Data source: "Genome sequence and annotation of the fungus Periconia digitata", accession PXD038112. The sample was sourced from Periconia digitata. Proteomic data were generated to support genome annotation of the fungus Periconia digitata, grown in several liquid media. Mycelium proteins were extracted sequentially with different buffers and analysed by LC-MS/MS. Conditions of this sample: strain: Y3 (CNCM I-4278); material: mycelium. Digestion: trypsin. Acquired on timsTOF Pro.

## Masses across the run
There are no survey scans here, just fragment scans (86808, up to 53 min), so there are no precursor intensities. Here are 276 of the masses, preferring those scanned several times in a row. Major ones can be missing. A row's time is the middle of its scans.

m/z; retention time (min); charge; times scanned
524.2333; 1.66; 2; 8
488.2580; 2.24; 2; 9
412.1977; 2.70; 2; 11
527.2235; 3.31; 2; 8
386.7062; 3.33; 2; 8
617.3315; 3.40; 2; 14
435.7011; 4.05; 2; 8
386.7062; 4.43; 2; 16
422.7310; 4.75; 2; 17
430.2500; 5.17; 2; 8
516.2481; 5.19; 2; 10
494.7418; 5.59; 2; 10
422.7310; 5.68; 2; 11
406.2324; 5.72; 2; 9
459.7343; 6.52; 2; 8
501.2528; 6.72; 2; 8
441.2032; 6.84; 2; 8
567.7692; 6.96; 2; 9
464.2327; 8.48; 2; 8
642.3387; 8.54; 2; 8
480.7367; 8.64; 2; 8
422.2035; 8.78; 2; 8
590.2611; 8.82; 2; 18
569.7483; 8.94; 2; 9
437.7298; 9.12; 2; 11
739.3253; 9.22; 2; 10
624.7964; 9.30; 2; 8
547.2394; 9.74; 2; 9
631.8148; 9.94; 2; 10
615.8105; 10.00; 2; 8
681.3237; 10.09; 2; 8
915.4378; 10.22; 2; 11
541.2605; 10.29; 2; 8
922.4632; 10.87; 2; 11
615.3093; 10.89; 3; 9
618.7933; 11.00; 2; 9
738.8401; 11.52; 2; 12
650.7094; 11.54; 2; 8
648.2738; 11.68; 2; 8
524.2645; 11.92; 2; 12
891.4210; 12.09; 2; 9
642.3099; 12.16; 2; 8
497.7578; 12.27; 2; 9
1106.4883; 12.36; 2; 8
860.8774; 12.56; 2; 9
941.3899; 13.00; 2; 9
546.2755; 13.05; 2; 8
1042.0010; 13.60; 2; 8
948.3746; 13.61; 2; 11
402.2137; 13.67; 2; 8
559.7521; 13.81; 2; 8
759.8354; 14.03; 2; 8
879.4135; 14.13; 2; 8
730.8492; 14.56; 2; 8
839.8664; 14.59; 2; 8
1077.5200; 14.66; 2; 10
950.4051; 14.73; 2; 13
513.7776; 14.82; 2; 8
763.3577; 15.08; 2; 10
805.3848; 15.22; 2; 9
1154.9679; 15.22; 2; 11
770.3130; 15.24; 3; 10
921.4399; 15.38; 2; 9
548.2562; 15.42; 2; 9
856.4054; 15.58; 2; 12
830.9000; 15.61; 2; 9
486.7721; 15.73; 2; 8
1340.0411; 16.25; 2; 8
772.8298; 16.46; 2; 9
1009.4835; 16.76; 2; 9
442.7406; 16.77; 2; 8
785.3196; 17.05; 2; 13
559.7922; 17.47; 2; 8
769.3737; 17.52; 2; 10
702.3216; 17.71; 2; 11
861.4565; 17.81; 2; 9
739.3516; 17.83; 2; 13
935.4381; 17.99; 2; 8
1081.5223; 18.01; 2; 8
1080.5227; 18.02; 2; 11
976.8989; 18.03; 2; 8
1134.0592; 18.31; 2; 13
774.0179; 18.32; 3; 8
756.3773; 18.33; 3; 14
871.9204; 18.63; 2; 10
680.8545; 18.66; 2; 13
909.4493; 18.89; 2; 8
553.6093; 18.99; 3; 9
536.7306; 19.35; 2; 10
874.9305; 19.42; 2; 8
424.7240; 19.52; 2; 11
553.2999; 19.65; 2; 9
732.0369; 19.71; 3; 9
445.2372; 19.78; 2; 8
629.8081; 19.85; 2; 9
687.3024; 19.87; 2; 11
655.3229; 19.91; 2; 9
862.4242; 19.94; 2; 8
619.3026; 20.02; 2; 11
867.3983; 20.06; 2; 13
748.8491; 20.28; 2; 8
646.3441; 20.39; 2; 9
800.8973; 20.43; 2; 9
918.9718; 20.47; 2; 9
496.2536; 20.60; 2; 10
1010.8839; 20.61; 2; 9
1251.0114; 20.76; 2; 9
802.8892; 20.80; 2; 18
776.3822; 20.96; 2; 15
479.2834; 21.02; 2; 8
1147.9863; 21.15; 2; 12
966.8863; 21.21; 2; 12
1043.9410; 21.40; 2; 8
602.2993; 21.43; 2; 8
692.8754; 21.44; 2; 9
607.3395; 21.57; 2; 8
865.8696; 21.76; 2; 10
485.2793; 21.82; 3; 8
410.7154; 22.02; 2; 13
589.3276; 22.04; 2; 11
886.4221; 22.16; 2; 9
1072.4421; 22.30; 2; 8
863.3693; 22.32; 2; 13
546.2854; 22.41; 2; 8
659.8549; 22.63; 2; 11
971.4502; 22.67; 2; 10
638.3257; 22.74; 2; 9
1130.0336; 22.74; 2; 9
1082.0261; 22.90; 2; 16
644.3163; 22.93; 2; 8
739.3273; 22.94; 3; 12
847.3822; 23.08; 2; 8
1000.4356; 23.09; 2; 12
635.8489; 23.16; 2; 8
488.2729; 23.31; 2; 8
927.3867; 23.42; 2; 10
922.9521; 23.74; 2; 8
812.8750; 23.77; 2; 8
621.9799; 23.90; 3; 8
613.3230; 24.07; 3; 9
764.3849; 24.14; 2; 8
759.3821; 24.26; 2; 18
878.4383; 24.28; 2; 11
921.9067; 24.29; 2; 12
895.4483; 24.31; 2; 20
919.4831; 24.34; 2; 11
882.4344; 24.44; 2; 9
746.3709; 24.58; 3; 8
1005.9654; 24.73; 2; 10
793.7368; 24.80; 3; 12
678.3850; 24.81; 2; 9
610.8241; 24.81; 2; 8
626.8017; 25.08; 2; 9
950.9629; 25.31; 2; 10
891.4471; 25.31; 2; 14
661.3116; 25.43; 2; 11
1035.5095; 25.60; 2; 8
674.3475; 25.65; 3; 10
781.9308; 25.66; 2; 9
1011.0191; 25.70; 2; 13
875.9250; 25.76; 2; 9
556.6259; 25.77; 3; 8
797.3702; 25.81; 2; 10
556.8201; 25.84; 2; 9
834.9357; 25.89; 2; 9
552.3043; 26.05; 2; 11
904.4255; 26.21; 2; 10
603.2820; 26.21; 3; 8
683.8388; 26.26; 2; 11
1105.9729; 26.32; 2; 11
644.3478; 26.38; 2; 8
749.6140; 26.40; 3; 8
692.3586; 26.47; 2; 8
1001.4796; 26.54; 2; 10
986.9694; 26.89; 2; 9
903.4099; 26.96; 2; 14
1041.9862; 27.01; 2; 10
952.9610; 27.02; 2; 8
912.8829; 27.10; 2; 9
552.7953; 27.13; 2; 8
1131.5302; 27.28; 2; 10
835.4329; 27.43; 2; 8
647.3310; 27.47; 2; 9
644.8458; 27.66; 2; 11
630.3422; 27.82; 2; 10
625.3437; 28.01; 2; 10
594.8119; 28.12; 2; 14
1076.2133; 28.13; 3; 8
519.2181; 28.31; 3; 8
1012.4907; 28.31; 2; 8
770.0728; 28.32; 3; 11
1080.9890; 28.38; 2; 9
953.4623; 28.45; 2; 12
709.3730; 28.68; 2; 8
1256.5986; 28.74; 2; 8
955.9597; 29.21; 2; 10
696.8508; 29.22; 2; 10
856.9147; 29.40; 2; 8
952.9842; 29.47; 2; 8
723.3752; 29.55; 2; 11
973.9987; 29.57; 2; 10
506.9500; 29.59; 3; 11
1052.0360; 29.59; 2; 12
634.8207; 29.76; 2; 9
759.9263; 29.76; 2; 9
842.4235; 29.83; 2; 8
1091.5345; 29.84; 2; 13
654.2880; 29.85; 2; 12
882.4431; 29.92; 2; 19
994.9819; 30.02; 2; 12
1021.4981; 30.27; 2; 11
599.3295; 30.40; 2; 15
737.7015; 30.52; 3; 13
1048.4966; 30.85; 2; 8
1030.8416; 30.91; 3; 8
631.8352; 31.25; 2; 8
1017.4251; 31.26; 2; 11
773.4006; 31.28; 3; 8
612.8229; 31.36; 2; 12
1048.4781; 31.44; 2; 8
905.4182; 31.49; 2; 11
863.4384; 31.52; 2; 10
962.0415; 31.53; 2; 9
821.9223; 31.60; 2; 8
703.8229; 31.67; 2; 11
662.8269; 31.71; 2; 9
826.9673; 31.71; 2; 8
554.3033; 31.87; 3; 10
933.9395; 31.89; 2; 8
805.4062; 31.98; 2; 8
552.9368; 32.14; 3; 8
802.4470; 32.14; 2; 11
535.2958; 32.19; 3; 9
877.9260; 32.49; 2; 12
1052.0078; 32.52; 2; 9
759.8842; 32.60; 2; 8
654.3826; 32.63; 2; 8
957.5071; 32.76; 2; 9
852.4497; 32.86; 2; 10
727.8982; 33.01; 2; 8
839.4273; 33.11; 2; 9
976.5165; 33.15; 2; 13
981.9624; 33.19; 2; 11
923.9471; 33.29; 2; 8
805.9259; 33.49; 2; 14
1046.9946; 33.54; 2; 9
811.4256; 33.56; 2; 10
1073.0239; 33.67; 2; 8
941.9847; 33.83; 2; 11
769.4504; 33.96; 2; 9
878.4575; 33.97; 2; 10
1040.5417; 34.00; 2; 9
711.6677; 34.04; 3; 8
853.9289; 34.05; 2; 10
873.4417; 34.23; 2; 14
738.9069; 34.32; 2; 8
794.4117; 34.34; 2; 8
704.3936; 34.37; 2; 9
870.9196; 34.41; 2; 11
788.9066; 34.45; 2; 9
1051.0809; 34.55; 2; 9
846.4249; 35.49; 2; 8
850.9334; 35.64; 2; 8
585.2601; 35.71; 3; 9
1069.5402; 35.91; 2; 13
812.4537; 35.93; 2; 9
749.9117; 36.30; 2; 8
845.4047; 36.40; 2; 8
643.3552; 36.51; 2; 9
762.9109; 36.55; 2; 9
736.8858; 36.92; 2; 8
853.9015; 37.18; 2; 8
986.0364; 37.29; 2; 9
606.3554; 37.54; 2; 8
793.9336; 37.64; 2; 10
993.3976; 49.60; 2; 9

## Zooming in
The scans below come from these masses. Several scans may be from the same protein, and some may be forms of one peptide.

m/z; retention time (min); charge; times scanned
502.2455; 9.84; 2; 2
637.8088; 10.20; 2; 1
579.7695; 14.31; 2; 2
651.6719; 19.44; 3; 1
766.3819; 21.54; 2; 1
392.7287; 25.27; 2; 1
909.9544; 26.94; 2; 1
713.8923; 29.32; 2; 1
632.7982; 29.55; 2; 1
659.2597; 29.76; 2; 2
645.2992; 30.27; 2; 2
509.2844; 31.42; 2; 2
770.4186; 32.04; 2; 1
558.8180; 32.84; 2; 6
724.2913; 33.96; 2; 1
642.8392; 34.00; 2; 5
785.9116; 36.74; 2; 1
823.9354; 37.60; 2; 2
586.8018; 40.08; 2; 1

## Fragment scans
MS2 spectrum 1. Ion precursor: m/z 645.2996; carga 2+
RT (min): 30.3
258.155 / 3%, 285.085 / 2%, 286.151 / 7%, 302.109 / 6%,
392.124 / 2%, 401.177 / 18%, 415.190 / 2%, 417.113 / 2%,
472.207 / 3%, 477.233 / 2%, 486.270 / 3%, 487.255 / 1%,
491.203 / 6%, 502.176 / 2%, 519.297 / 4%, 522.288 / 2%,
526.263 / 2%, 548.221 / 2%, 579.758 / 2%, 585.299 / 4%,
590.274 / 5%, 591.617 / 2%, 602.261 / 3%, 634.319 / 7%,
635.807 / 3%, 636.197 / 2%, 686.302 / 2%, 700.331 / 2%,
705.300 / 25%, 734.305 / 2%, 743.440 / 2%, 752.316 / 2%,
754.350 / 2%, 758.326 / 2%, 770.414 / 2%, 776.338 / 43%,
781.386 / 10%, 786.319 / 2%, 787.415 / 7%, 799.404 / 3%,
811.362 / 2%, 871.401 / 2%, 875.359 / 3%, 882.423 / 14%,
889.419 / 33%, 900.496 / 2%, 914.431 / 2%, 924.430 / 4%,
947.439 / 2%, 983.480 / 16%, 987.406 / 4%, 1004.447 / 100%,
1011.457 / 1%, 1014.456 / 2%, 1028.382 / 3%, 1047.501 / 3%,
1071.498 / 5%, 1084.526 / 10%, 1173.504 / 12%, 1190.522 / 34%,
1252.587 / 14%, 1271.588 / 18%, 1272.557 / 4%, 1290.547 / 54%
Fragment annotation: y5+ 491.203, y6+ +V 590.274, y7+ +D 705.300, y8+ +A 776.338, y9+ +L 889.419, y10+ +D 1004.447, y11+ +W 1190.522, b2+ +VW 286.151, b3+ +D 401.177, b5+ +LA 585.299, b6+ +D 700.331, y8-H2O+ 758.326, y9-H2O+ 871.401, y11-NH3+ 1173.504, b7-H2O+ 781.386, a2+ 258.155, internal WD 302.109
Leading candidate: VWDLADVDGDGK - 0.99
Likely interfering peptide: GFTTTFDFPQK, charge 2, m/z 644.81; its peaks: y5+ 634.319, y8+ 983.480, b9+ 1014.456, y9+ 1084.526

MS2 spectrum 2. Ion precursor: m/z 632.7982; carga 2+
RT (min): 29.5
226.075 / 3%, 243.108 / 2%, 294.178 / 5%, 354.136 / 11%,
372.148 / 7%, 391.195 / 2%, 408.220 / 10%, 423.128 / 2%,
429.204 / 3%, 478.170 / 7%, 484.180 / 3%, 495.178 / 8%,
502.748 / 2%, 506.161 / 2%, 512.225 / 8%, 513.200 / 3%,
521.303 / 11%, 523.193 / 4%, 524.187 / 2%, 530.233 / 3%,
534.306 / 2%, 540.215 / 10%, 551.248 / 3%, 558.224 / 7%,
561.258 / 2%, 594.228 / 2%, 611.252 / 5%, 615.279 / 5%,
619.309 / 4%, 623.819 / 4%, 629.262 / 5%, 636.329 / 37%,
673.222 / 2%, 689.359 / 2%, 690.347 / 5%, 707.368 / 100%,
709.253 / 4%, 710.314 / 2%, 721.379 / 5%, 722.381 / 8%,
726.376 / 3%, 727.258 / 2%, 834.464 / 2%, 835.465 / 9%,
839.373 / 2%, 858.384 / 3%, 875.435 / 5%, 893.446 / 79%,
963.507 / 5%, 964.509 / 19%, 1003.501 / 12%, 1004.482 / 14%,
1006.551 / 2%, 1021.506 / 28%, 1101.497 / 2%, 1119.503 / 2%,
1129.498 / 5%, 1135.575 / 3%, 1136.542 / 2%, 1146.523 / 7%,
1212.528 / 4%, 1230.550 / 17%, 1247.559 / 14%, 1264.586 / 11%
Fragment annotation: y2+ +FK 294.178, y3+ +N 408.220, y4+ +L 521.303, y5+ +D 636.329, y6+ +A 707.368, y7+ +W 893.446, y8+ +Q 1021.506, b3+ +ENQ 372.148, b4+ +W 558.224, b5+ +A 629.262, y3-NH3+ 391.195, y5-NH3+ 619.309, y6-H2O+ 689.359, y6-NH3+ 690.347, y7-H2O+ 875.435, y8-H2O+ 1003.501, y8-NH3+ 1004.482, b3-H2O+ 354.136, b4-H2O+ 540.215, b5-H2O+ 611.252, b6-NH3+ 727.258, a4+ 530.233, prec+ 1264.586, internal NQ 243.108
Leading candidate: ENQWADLNFK - 0.99

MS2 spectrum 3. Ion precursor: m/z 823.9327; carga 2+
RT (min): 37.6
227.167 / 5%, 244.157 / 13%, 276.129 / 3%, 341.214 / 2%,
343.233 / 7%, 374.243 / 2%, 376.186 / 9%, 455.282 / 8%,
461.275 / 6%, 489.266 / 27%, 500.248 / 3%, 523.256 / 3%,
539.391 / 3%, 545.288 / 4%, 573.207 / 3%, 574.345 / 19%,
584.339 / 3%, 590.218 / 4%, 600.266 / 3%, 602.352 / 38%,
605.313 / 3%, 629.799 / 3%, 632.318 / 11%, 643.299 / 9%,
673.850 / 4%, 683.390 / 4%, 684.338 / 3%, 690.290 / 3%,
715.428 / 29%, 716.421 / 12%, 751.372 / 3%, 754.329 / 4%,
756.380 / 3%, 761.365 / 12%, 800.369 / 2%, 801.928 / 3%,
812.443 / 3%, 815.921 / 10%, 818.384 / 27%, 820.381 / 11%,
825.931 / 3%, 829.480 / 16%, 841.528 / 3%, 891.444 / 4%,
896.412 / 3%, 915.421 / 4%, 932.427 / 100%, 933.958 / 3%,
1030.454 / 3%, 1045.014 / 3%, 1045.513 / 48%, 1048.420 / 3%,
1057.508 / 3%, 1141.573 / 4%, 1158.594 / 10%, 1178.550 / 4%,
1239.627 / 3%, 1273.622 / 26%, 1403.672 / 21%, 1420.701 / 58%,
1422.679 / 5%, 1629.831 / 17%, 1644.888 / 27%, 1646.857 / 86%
Fragment annotation: y3+ +VPK 343.233, y5+ +SD 545.288, y6+ +S 632.318, y7+ +E 761.365, y8+ +G 818.384, y9+ +N 932.427, y10+ +I 1045.513, y10++ 523.256, y11+ +L 1158.594, y12+ +D 1273.622, y13+ +F 1420.701, b3+ +LIF 374.243, b4+ +D 489.266, b5+ +L 602.352, b6+ +I 715.428, b7+ +N 829.480, y8-H2O+ 800.369, y11-NH3+ 1141.573, y13-NH3+ 1403.672, b5-H2O+ 584.339, b7-NH3+ 812.443, a4+ 461.275, prec+ 1646.857, internal LIN 341.214, internal IFD 376.186
Leading candidate: LIFDLINGESSDVPK - 0.99

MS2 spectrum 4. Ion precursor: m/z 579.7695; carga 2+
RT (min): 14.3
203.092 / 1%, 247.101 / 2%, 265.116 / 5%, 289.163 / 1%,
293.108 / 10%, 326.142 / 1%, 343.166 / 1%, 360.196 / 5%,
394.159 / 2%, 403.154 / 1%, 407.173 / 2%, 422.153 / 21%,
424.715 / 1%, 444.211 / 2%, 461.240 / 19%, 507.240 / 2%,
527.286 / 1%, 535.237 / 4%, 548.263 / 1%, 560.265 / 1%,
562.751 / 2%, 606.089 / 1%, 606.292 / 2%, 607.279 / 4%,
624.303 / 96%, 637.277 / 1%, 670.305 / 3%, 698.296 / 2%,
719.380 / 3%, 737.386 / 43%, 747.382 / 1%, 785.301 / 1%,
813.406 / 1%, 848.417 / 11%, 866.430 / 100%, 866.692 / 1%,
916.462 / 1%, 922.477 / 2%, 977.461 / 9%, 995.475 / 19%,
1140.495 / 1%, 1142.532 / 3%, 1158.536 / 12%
Fragment annotation: y2+ +NR 289.163, y3+ +A 360.196, y4+ +T 461.240, y5+ +Y 624.303, y6+ +I 737.386, y7+ +E 866.430, y8+ +E 995.475, b2+ +YE 293.108, b3+ +E 422.153, b4+ +I 535.237, b5+ +Y 698.296, y3-NH3+ 343.166, y4-NH3+ 444.211, y5-H2O+ 606.292, y5-NH3+ 607.279, y6-H2O+ 719.380, y7-H2O+ 848.417, y7-H2O++ 424.715, y8-H2O+ 977.461, a2+ 265.116, a3+ 394.159, a4+ 507.240, a5+ 670.305, prec+ 1158.536
Leading candidate: YEEIYTANR - 0.99

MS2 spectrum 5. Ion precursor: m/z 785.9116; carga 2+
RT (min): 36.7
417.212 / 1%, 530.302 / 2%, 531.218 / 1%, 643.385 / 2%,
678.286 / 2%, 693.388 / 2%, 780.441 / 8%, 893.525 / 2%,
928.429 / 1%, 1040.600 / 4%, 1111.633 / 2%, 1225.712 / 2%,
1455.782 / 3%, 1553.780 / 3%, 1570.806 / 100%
Fragment annotation: y3+ +NQR 417.212, y4+ +L 530.302, y5+ +I 643.385, y6+ +H 780.441, y7+ +L 893.525, y8+ +F 1040.600, y9+ +A 1111.633, y12+ +AC[Carbamidomethyl]L 1455.782, b5+ 531.218, b6+ +F 678.286, b8+ +LH 928.429, prec+ 1570.806
Leading candidate: DAC[Carbamidomethyl]LAFLHILNQR - 0.99

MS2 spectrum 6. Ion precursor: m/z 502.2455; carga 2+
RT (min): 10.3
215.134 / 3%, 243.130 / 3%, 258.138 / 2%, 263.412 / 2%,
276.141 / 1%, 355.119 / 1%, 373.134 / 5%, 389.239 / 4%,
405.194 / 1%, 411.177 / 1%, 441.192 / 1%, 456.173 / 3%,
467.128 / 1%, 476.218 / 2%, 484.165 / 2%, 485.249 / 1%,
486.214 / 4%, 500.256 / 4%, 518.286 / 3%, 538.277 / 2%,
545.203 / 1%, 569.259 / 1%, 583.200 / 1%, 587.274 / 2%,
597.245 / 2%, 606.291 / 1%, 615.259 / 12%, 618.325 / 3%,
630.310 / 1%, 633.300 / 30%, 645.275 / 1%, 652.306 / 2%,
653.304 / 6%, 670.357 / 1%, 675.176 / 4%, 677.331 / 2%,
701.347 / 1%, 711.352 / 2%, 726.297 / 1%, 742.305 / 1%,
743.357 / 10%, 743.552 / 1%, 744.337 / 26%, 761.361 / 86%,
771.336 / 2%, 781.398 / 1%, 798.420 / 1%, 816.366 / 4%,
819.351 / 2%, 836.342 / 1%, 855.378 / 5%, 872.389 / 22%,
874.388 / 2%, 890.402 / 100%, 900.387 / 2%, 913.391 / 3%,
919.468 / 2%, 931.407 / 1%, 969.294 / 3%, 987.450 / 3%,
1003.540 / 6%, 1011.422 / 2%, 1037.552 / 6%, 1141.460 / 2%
Fragment annotation: y3+ +IEK 389.239, y4+ +E 518.286, y5+ +D 633.300, y6+ +Q 761.361, y7+ +E 890.402, b2+ +IE 243.130, b4+ +QD 486.214, b5+ +E 615.259, y2-H2O+ 258.138, y6-H2O+ 743.357, y6-NH3+ 744.337, y7-H2O+ 872.389, b5-H2O+ 597.245, a2+ 215.134, internal EQD-H2O 355.119, internal EQD 373.134
Leading candidate: IEQDEIEK - 0.99

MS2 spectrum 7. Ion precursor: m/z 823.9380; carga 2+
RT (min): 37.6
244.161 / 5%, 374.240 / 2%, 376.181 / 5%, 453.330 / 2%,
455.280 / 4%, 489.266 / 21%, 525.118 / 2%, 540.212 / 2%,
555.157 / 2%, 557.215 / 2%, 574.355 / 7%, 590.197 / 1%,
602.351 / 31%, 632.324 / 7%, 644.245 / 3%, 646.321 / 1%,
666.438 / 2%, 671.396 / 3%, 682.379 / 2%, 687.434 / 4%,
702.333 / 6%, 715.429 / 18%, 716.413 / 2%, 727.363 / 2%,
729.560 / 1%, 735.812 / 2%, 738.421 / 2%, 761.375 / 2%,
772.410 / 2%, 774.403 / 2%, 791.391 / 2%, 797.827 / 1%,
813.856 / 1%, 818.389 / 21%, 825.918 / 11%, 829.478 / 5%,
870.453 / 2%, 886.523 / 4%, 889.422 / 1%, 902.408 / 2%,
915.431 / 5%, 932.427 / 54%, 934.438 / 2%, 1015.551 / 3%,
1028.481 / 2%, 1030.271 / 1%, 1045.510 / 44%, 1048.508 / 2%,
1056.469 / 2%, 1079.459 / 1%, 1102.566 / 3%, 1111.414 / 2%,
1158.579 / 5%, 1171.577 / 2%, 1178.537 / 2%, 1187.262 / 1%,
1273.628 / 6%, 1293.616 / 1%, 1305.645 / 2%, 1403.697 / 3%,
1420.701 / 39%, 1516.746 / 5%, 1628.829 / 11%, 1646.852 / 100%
The same precursor as scan 3 and at about the same time. Shared peaks include that scan's y6+, y7+, y8+, y9+, y10+, y11+, y12+ and y13+.
Fragment annotation: y2+ +PK 244.161, y6+ 632.324, y7+ +E 761.375, y8+ +G 818.389, y9+ +N 932.427, y10+ +I 1045.510, y11+ +L 1158.579, y12+ +D 1273.628, y13+ +F 1420.701, b3+ +LIF 374.240, b4+ +D 489.266, b5+ +L 602.351, b6+ +I 715.429, b7+ +N 829.478, b9+ +GE 1015.551, b10+ +S 1102.566, b13+ +SDV 1403.697, y10-NH3+ 1028.481, y13-NH3++ 702.333, y14-NH3+ 1516.746, b11-H2O+ 1171.577, a5+ 574.355, prec+ 1646.852
Leading candidate: LIFDLINGESSDVPK - 0.90

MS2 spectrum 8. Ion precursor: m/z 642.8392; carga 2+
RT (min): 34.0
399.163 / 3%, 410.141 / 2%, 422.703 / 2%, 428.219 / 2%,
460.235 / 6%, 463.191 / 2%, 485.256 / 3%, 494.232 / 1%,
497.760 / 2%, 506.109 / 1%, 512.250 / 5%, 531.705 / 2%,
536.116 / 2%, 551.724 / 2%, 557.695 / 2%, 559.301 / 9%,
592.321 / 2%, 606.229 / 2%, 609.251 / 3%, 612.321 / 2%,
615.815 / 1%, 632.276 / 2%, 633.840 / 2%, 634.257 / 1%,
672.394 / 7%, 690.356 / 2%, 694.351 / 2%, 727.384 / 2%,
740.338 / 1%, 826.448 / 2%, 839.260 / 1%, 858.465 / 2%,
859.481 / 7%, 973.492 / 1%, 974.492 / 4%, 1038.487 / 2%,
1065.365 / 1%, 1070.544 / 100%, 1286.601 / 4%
Fragment annotation: y4+ 460.235, y5+ +V 559.301, y6+ +L 672.394, y7+ +W 858.465, y8+ +D 973.492, y9+ +P 1070.544, y10++ +L 592.321, prec-H2O++ 633.840, internal PDW 399.163, internal LPDW 512.250
Leading candidate: TLPDWLVPESK - 0.99

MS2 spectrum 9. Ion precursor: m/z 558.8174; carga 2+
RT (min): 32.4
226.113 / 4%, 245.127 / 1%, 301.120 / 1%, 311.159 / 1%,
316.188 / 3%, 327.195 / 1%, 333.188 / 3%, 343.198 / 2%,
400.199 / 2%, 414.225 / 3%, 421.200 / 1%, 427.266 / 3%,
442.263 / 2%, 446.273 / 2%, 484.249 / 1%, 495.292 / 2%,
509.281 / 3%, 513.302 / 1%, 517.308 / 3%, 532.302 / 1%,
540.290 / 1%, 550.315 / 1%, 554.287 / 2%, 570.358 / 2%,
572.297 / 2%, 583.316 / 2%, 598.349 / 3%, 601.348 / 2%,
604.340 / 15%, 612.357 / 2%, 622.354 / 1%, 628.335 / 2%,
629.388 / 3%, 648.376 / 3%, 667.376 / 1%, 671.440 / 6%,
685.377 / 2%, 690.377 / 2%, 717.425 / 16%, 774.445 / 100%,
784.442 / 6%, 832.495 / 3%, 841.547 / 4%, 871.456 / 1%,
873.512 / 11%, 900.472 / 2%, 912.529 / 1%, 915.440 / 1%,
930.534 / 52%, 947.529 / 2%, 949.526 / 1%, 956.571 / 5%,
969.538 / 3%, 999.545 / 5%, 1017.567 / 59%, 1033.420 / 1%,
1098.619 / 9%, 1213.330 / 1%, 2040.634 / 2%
Fragment annotation: y2+ +WK 333.188, y3+ +L 446.273, y4+ +A 517.308, y5+ +S 604.340, y6+ +L 717.425, y7+ +G 774.445, y8+ +V 873.512, y9+ +G 930.534, y10+ +S 1017.567, y10++ 509.281, b4+ 343.198, b6+ +GL 513.302, b9+ +SAL 784.442, y9-H2O+ 912.529, y10-H2O+ 999.545, b3-H2O+ 226.113, b6-H2O+ 495.292
Leading candidate: VSGVGLSALWK - 0.99

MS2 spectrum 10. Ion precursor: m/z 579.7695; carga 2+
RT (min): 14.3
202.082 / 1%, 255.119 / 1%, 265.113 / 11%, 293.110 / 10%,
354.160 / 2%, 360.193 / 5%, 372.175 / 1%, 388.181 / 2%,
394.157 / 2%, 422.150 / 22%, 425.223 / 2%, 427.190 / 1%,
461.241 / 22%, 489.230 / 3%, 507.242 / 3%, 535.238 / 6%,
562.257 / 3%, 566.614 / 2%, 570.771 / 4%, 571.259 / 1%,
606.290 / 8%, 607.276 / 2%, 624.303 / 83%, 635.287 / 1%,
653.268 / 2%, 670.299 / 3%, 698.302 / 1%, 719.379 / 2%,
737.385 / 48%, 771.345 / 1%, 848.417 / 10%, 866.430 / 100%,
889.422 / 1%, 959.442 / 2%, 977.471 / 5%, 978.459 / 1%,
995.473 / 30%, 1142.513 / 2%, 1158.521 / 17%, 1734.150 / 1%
Same precursor as scan 4 and at about the same time. The peaks in common include that scan's b4+, b5+, y3+, y4+, y5+, y6+, y7+ and y8+.
Fragment annotation: y3+ +ANR 360.193, y4+ +T 461.241, y5+ +Y 624.303, y6+ +I 737.385, y7+ +E 866.430, y8+ +E 995.473, b2+ +YE 293.110, b3+ +E 422.150, b4+ +I 535.238, b5+ +Y 698.302, y5-H2O+ 606.290, y5-NH3+ 607.276, y6-H2O+ 719.379, y7-H2O+ 848.417, y8-H2O+ 977.471, y8-NH3+ 978.459, y8-H2O++ 489.230, a2+ 265.113, a3+ 394.157, a4+ 507.242, a5+ 670.299, prec-H2O++ 570.771, prec-NH3++ 571.259, internal EEI-H2O 354.160, internal EEI 372.175
Leading candidate: YEEIYTANR - 0.99

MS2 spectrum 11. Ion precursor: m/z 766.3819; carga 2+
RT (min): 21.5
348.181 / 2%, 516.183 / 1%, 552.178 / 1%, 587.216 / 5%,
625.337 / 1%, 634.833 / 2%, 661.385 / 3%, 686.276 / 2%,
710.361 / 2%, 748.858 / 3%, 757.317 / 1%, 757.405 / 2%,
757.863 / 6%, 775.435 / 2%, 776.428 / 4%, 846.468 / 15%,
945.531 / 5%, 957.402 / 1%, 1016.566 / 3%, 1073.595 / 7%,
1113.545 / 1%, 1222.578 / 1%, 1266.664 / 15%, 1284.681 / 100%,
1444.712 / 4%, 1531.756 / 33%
Fragment annotation: y4+ 348.181, y7+ +LSL 661.385, y8+ +N 775.435, y9+ +A 846.468, y10+ +V 945.531, y11+ +A 1016.566, y12+ +G 1073.595, y14+ +PN 1284.681, y15+ +C[Carbamidomethyl] 1444.712, b5+ 516.183, b6+ +A 587.216, b7+ +V 686.276, b8+ +A 757.317, y8-H2O+ 757.405, y14-H2O+ 1266.664, prec-NH3++ 757.863
Leading candidate: SC[Carbamidomethyl]PNGAVANLSLGGSK - 0.99

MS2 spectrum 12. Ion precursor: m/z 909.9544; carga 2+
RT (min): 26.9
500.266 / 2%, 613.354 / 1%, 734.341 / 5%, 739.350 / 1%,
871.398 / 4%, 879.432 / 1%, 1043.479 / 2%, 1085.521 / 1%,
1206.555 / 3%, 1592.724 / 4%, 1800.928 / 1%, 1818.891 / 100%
Fragment annotation: y6+ 734.341, y7+ +H 871.398, y9+ +TA 1043.479, y10+ +Y 1206.555, y13++ +TGI 739.350, y14+ +D 1592.724, b5+ 500.266, b6+ +I 613.354, prec+ 1818.891
Leading candidate: IIDTGIYTAHPEFEGR - 0.90

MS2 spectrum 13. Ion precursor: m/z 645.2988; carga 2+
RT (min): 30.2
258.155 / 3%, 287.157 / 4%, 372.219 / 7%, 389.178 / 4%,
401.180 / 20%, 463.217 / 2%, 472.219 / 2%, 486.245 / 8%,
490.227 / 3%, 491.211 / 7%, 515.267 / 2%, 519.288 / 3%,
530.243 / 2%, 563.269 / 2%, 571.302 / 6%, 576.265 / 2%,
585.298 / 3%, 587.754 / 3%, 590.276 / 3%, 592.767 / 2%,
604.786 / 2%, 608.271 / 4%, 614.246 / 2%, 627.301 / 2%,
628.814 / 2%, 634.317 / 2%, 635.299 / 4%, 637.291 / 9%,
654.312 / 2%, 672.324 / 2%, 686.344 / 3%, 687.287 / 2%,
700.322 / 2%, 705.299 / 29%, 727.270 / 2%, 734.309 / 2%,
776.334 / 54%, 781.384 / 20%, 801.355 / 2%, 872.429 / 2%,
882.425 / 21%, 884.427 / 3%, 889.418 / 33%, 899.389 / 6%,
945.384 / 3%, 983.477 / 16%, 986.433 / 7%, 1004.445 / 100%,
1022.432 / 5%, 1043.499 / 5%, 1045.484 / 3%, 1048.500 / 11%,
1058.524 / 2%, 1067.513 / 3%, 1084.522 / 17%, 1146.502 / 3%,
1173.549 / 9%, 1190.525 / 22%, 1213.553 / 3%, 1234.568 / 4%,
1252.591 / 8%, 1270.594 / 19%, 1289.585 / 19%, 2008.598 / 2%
Same precursor as scan 1 and at about the same time. The peaks in common include scan 1's b6+, y5+, y6+, y7+, y8+, y9+, y10+ and y11+.
Fragment annotation: y5+ 491.211, y6+ +V 590.276, y7+ +D 705.299, y8+ +A 776.334, y9+ +L 889.418, y10+ +D 1004.445, y11+ +W 1190.525, b3+ +VWD 401.180, b5+ +LA 585.298, b6+ +D 700.322, y7-H2O+ 687.287, y10-H2O+ 986.433, b7-H2O+ 781.384, a2+ 258.155, prec+ 1289.585
Leading candidate: VWDLADVDGDGK - 0.99
Likely interfering peptide: GFTTTFDFPQK, charge 2, m/z 644.81; its peaks: y3+ 372.219, y4+ 519.288, y5+ 634.317, y7+ 882.425, y8+ 983.477, y9+ 1084.522

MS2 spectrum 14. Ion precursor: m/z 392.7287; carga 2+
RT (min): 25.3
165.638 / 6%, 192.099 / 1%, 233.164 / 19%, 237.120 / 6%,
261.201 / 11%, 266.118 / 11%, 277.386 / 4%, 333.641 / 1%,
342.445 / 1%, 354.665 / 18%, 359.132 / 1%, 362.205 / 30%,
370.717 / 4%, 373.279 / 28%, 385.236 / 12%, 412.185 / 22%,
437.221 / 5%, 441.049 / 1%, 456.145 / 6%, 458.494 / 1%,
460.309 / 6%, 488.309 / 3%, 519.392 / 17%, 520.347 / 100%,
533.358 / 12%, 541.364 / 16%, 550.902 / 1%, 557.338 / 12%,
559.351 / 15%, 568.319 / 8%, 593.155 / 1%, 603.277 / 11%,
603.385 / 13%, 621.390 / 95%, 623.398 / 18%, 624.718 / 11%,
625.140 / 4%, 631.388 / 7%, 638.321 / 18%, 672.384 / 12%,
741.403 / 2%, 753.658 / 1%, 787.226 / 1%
Fragment annotation: y3+ +LLK 373.279, y5+ +EG 559.351, b5+ 412.185
Leading candidate: GPAEGLLK - 0.80

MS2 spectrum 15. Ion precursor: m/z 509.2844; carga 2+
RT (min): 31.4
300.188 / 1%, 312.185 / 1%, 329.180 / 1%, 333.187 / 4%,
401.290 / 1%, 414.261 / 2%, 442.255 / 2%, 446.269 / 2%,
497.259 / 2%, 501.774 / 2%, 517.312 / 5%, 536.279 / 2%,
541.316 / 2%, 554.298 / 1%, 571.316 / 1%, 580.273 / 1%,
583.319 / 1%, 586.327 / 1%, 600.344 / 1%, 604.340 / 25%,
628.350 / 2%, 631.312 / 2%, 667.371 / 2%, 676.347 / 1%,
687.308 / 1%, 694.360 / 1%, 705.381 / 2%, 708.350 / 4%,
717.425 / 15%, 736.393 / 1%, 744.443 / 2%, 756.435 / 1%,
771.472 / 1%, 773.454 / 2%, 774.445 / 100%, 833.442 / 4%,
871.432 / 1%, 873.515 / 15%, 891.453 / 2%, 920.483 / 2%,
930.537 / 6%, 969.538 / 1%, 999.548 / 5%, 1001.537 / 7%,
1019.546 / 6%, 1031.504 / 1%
Compared with scan 9, the neutral mass is about 99.07 Da lighter. Shared peaks include scan 9's y2+, y3+, y4+, y5+, y6+, y7+, y8+ and y9+.
Fragment annotation: y2+ +WK 333.187, y3+ +L 446.269, y4+ +A 517.312, y5+ +S 604.340, y6+ +L 717.425, y7+ +G 774.445, y8+ +V 873.515, y9+ +G 930.537, y5-H2O+ 586.327, y7-H2O+ 756.435, b7-H2O+ 554.298, b8-H2O+ 667.371, internal GLSA 329.180
Leading candidate: SGVGLSALWK - 0.99

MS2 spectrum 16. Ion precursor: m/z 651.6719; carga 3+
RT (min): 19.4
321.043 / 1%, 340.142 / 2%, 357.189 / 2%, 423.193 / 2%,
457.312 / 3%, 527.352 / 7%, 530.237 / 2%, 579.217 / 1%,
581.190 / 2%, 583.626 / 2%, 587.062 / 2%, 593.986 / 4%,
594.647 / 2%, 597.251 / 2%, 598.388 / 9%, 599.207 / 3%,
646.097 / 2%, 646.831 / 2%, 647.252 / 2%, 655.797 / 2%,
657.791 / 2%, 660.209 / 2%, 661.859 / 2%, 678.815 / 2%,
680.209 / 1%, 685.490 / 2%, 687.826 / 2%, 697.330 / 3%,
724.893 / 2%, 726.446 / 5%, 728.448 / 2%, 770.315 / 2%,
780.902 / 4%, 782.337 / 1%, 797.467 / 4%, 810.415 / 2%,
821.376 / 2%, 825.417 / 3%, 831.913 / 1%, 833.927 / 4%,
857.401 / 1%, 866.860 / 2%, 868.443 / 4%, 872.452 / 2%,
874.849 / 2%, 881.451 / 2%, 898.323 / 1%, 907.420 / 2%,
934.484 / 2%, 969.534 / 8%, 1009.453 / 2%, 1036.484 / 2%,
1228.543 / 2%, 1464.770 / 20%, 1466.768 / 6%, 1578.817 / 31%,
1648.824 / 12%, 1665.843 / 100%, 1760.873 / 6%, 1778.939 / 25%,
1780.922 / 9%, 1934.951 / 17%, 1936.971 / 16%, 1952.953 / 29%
Fragment annotation: y5+ 527.352, y6+ +A 598.388, y7+ +Q 726.446, y10+ +DGA 969.534, y15+ 1464.770, y16+ +N 1578.817, y17+ +S 1665.843, y18+ +L 1778.939, y16-H2O++ 780.902, y17-NH3+ 1648.824, y18-NH3++ 881.451, internal HLDG 423.193
Leading candidate: SSLSNGSTHLDGAQAAPVLK - 0.90

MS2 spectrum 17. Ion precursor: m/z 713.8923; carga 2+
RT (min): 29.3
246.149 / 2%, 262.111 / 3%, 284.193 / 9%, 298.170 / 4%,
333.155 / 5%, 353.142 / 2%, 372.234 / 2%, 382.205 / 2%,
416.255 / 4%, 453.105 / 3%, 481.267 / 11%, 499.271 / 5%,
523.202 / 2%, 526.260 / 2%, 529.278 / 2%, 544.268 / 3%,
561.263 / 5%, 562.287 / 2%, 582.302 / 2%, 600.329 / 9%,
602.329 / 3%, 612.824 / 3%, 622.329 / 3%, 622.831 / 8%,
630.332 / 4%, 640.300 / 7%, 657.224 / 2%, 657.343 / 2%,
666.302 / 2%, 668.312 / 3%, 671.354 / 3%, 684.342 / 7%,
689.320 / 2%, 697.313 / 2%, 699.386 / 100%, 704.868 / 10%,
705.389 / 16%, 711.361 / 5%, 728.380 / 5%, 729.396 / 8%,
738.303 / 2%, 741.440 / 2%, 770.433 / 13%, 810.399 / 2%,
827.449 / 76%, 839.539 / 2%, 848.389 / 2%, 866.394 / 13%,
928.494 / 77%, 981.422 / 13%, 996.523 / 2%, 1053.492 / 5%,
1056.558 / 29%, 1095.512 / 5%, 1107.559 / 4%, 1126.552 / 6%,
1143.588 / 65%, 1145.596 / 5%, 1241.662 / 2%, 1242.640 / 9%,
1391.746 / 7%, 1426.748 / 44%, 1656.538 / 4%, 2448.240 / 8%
Fragment annotation: y2+ +AR 246.149, y4+ +GL 416.255, y5+ +W 602.329, y6+ +P 699.386, y7+ +A 770.433, y8+ +G 827.449, y9+ +T 928.494, y10+ +Q 1056.558, y11+ +S 1143.588, y12+ +V 1242.640, b3+ +AIV 284.193, b6+ +SQT 600.329, b7+ +G 657.343, b8+ +A 728.380, y11-NH3+ 1126.552, y12-H2O++ 612.824, b5-H2O+ 481.267, b8-NH3+ 711.361, prec-H2O++ 704.868, prec-NH3++ 705.389
Leading candidate: AIVSQTGAPWGLAR - 0.99
Likely interfering peptide: FGGALDGAADEFTR, charge 2, m/z 713.83; its peaks: b4+ 333.155, b6+ 561.263, b8+ 689.320, y8+ 866.394, y9+ 981.422

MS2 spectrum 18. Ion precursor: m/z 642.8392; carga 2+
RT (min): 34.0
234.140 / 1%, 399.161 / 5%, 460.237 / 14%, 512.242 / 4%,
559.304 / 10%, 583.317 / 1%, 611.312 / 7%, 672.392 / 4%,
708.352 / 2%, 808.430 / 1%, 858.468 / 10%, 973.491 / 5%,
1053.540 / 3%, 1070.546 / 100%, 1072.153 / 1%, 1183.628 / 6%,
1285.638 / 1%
The same precursor as scan 8 and at about the same time. Shared peaks include scan 8's y4+, y5+, y6+, y7+, y8+ and y9+.
Fragment annotation: y2+ +SK 234.140, y4+ +PE 460.237, y5+ +V 559.304, y6+ +L 672.392, y7+ +W 858.468, y8+ +D 973.491, y9+ +P 1070.546, y10+ +L 1183.628, y10-H2O++ 583.317, internal PDW 399.161, internal PDWLV 611.312
Leading candidate: TLPDWLVPESK - 0.99

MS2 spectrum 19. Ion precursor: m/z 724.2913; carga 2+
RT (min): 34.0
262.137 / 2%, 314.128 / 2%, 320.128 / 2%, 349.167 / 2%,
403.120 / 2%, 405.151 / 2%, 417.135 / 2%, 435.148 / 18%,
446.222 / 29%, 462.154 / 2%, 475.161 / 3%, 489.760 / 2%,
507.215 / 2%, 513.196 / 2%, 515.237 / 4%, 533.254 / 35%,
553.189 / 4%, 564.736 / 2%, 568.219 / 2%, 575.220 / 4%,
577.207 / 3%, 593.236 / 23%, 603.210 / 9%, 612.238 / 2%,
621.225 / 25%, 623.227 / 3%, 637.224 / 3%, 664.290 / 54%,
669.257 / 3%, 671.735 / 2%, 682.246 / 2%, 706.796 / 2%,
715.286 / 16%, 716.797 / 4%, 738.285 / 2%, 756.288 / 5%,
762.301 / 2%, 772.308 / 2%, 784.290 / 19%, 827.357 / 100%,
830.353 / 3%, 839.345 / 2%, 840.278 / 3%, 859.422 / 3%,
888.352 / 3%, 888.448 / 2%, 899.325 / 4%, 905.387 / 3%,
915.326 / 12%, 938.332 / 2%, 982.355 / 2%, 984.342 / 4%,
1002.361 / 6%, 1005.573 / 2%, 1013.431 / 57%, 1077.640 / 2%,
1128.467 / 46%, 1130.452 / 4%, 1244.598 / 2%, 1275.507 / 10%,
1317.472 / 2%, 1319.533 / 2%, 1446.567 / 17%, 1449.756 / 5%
Fragment annotation: y2+ +DK 262.137, y3+ +S 349.167, y4+ +P 446.222, y5+ +S 533.254, y6+ +M 664.290, y7+ +Y 827.357, y8+ +W 1013.431, y8++ 507.215, y9+ +D 1128.467, y9++ 564.736, y10+ +F 1275.507, b3+ +DGF 320.128, b4+ +D 435.148, b5+ +W 621.225, b6+ +Y 784.290, b7+ +M 915.326, b8+ +S 1002.361, y5-H2O+ 515.237, b4-H2O+ 417.135, b5-H2O+ 603.210, b8-H2O+ 984.342, a5+ 593.236, prec-H2O++ 715.286, internal WYMS 568.219, internal FDWY 612.238
Leading candidate: DGFDWYMSPSDK - 0.99

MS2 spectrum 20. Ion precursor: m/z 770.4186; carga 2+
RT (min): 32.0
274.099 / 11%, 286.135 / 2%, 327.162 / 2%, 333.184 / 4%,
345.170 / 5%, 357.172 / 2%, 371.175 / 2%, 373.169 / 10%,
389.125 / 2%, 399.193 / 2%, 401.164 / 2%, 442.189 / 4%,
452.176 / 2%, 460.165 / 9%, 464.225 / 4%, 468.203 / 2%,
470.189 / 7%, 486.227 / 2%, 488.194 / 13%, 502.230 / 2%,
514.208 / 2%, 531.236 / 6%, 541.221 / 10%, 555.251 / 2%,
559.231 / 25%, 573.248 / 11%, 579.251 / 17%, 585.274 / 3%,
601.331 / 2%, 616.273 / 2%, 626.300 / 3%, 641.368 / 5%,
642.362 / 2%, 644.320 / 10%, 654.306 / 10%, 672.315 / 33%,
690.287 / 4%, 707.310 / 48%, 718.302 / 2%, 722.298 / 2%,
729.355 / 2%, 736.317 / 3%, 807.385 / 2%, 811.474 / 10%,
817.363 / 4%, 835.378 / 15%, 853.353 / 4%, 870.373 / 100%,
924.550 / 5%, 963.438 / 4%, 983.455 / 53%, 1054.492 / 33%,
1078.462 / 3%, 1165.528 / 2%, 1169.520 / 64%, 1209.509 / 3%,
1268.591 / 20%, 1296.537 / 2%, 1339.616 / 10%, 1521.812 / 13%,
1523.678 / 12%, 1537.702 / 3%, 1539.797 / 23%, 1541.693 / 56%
Fragment annotation: no assignments
Leading candidate: unassigned
Seems to contain ions of: SDAVDALYQDMSAR, charge 2, m/z 771.34; its peaks: b4+ 373.169, y4+ 464.225, b7+ 672.315, y6+ 707.310, b8+ 835.378, y7+ 870.373, b9+ 963.438, y8+ 983.455, y9+ 1054.492, b10+ 1078.462, y10+ 1169.520, b11+ 1209.509, y11+ 1268.591, b12+ 1296.537

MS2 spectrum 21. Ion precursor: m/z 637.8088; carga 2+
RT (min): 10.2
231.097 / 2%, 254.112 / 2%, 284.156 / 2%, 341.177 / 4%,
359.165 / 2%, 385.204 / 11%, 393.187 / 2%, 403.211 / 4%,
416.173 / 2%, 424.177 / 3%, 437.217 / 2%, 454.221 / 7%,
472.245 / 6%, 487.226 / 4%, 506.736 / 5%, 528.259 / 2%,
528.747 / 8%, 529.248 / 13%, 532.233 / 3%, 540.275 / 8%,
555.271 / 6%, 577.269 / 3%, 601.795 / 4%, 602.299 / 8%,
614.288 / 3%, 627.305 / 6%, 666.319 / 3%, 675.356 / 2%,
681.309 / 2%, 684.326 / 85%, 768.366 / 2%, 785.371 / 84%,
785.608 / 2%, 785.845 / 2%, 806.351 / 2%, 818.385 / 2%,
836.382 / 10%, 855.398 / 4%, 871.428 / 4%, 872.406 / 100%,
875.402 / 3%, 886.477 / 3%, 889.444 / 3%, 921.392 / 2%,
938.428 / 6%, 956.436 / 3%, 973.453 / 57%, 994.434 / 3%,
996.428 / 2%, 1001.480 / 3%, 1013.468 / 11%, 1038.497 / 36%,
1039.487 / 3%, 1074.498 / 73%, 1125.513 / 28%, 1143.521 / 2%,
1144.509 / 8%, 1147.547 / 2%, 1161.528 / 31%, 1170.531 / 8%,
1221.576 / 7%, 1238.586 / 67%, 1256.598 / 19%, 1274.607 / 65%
Fragment annotation: y4+ 540.275, y5+ +S 627.305, y6+ +G 684.326, y7+ +T 785.371, y7++ 393.187, y8+ +S 872.406, y9+ +T 973.453, y9++ 487.226, y10+ +T 1074.498, y11+ +S 1161.528, b4+ 403.211, b9+ 836.382, y6-H2O+ 666.319, y9-NH3+ 956.436, y10-H2O++ 528.747, y11-H2O+ 1143.521, y11-NH3+ 1144.509, b3-H2O+ 284.156, b4-H2O+ 385.204, b9-H2O+ 818.385, prec+ 1274.607
Leading candidate: LSTTSTGSTTYR - 0.99

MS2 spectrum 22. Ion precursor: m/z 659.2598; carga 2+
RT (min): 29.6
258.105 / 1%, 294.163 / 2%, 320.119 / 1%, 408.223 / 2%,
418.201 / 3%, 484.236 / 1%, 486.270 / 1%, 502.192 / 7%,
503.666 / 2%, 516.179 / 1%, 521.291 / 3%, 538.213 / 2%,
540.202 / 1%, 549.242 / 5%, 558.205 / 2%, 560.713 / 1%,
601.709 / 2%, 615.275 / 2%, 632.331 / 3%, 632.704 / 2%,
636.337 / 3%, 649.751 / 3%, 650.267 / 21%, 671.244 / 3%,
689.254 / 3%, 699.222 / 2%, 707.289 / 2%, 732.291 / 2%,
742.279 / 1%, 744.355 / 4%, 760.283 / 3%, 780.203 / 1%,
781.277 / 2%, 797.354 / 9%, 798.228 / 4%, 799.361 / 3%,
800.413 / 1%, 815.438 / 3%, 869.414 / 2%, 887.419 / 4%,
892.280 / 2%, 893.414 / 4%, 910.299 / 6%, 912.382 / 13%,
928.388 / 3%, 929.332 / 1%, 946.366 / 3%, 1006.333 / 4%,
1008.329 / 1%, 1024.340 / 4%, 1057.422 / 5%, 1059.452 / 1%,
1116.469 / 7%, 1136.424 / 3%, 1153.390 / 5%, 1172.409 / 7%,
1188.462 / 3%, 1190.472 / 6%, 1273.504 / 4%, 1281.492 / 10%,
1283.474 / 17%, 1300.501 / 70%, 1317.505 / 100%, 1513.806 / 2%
Fragment annotation: y3+ +NFK 408.223, y5+ +D[Cation:Fe]L 689.254, y6+ +A 760.283, y7+ +W 946.366, y9+ +NQ 1188.462, b7+ 910.299, b8+ +N 1024.340, y5-H2O+ 671.244, y6-H2O+ 742.279, y7-NH3+ 929.332, b7-H2O+ 892.280, b8-H2O+ 1006.333, b9-H2O+ 1153.390, prec+ 1317.505
Leading candidate: ENQWADLNFK with an iron(III) ion in place of three protons (+52.911 Da) (unlocalised) - 0.40

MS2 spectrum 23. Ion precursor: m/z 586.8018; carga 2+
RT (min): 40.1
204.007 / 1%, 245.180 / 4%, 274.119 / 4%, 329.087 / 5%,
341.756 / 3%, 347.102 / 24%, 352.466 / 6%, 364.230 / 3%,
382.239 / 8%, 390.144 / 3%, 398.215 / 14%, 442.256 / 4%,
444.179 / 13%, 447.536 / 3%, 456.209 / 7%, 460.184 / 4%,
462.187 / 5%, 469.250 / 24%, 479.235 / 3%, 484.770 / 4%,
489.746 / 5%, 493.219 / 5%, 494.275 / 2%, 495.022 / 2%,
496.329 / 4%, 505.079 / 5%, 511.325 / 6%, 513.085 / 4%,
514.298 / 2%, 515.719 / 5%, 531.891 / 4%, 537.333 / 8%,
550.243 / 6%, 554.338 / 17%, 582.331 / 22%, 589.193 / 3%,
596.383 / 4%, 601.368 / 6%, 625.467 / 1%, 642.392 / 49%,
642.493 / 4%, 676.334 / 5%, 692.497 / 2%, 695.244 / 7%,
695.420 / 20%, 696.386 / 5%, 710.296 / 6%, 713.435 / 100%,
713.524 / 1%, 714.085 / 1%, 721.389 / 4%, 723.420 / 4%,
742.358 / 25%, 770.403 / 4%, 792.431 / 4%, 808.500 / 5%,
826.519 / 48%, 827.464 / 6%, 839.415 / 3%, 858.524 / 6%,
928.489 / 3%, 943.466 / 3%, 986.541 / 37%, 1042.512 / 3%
Fragment annotation: y3+ +HIL 382.239, y5+ +FL 642.392, y6+ +A 713.435, y7+ +L 826.519, y8+ +C[Carbamidomethyl] 986.541, b3+ +DAC[Carbamidomethyl] 347.102, b4+ +L 460.184, y3-H2O+ 364.230, b3-H2O+ 329.087, internal C[Carbamidomethyl]L 274.119, internal FLH 398.215, internal AFLH 469.250
Leading candidate: DAC[Carbamidomethyl]LAFLHIL - 0.99

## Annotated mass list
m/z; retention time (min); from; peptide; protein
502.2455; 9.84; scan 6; IEQDEIEK; Endocytosis protein 3 (A0A9W4UGW1)
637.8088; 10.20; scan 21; LSTTSTGSTTYR; Uncharacterized protein (A0A9W4U755)
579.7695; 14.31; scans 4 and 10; YEEIYTANR; Endocytosis protein 3 (A0A9W4UGW1)
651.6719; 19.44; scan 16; SSLSNGSTHLDGAQAAPVLK; Endocytosis protein 3 (A0A9W4UGW1)
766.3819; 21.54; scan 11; SC[Carbamidomethyl]PNGAVANLSLGGSK; Uncharacterized protein (A0A9W4U755)
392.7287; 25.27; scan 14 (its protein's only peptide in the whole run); GPAEGLLK (uncertain); FAM192A/Fyv6 N-terminal domain-containing protein (A0A9W4U2F0), if the peptide is right (rests on one peptide)
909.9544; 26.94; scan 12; IIDTGIYTAHPEFEGR; Uncharacterized protein (A0A9W4U755)
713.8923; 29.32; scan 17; AIVSQTGAPWGLAR; Uncharacterized protein (A0A9W4U755)
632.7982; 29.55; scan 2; ENQWADLNFK; 40S ribosomal protein S23 (A0A9W4XN96)
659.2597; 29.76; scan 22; ENQWADLNFK + an iron(III) ion in place of three protons (+52.911 Da) (site open) (only a guess); 40S ribosomal protein S23 (A0A9W4XN96), if the peptide is right
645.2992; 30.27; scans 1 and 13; VWDLADVDGDGK; Endocytosis protein 3 (A0A9W4UGW1)
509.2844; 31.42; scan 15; SGVGLSALWK; 40S ribosomal protein S23 (A0A9W4XN96)
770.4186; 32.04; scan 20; unknown; -
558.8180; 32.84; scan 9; VSGVGLSALWK; 40S ribosomal protein S23 (A0A9W4XN96)
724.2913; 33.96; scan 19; DGFDWYMSPSDK; Endocytosis protein 3 (A0A9W4UGW1)
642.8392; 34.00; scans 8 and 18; TLPDWLVPESK; Endocytosis protein 3 (A0A9W4UGW1)
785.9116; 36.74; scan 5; DAC[Carbamidomethyl]LAFLHILNQR; Endocytosis protein 3 (A0A9W4UGW1)
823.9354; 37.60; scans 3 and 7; LIFDLINGESSDVPK; Endocytosis protein 3 (A0A9W4UGW1)
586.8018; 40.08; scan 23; DAC[Carbamidomethyl]LAFLHIL; Endocytosis protein 3 (A0A9W4UGW1)

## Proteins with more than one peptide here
- Scans 1, 3, 4, 5, 6, 7, 8, 10, 13, 16, 18, 19 and 23: 9 peptides of Endocytosis protein 3 (PDIGIT_LOCUS7117, A0A9W4UGW1). These scans cover residues 6-13, 19-38, 50-61, 73-98, 129-140, 143-151 and 195-207 of its 401 residues.
- Scans 2, 9 and 15: 3 peptides of 40S ribosomal protein S23 (PDIGIT_LOCUS11321, A0A9W4XN96). These scans cover residues 21-30 and 127-137 of its 145 residues. Scan 22 may belong here too.
- Scans 11, 12, 17 and 21: 4 peptides of Uncharacterized protein (PDIGIT_LOCUS3567, A0A9W4U755). These scans cover residues 108-133, 146-161 and 233-248 of its 389 residues.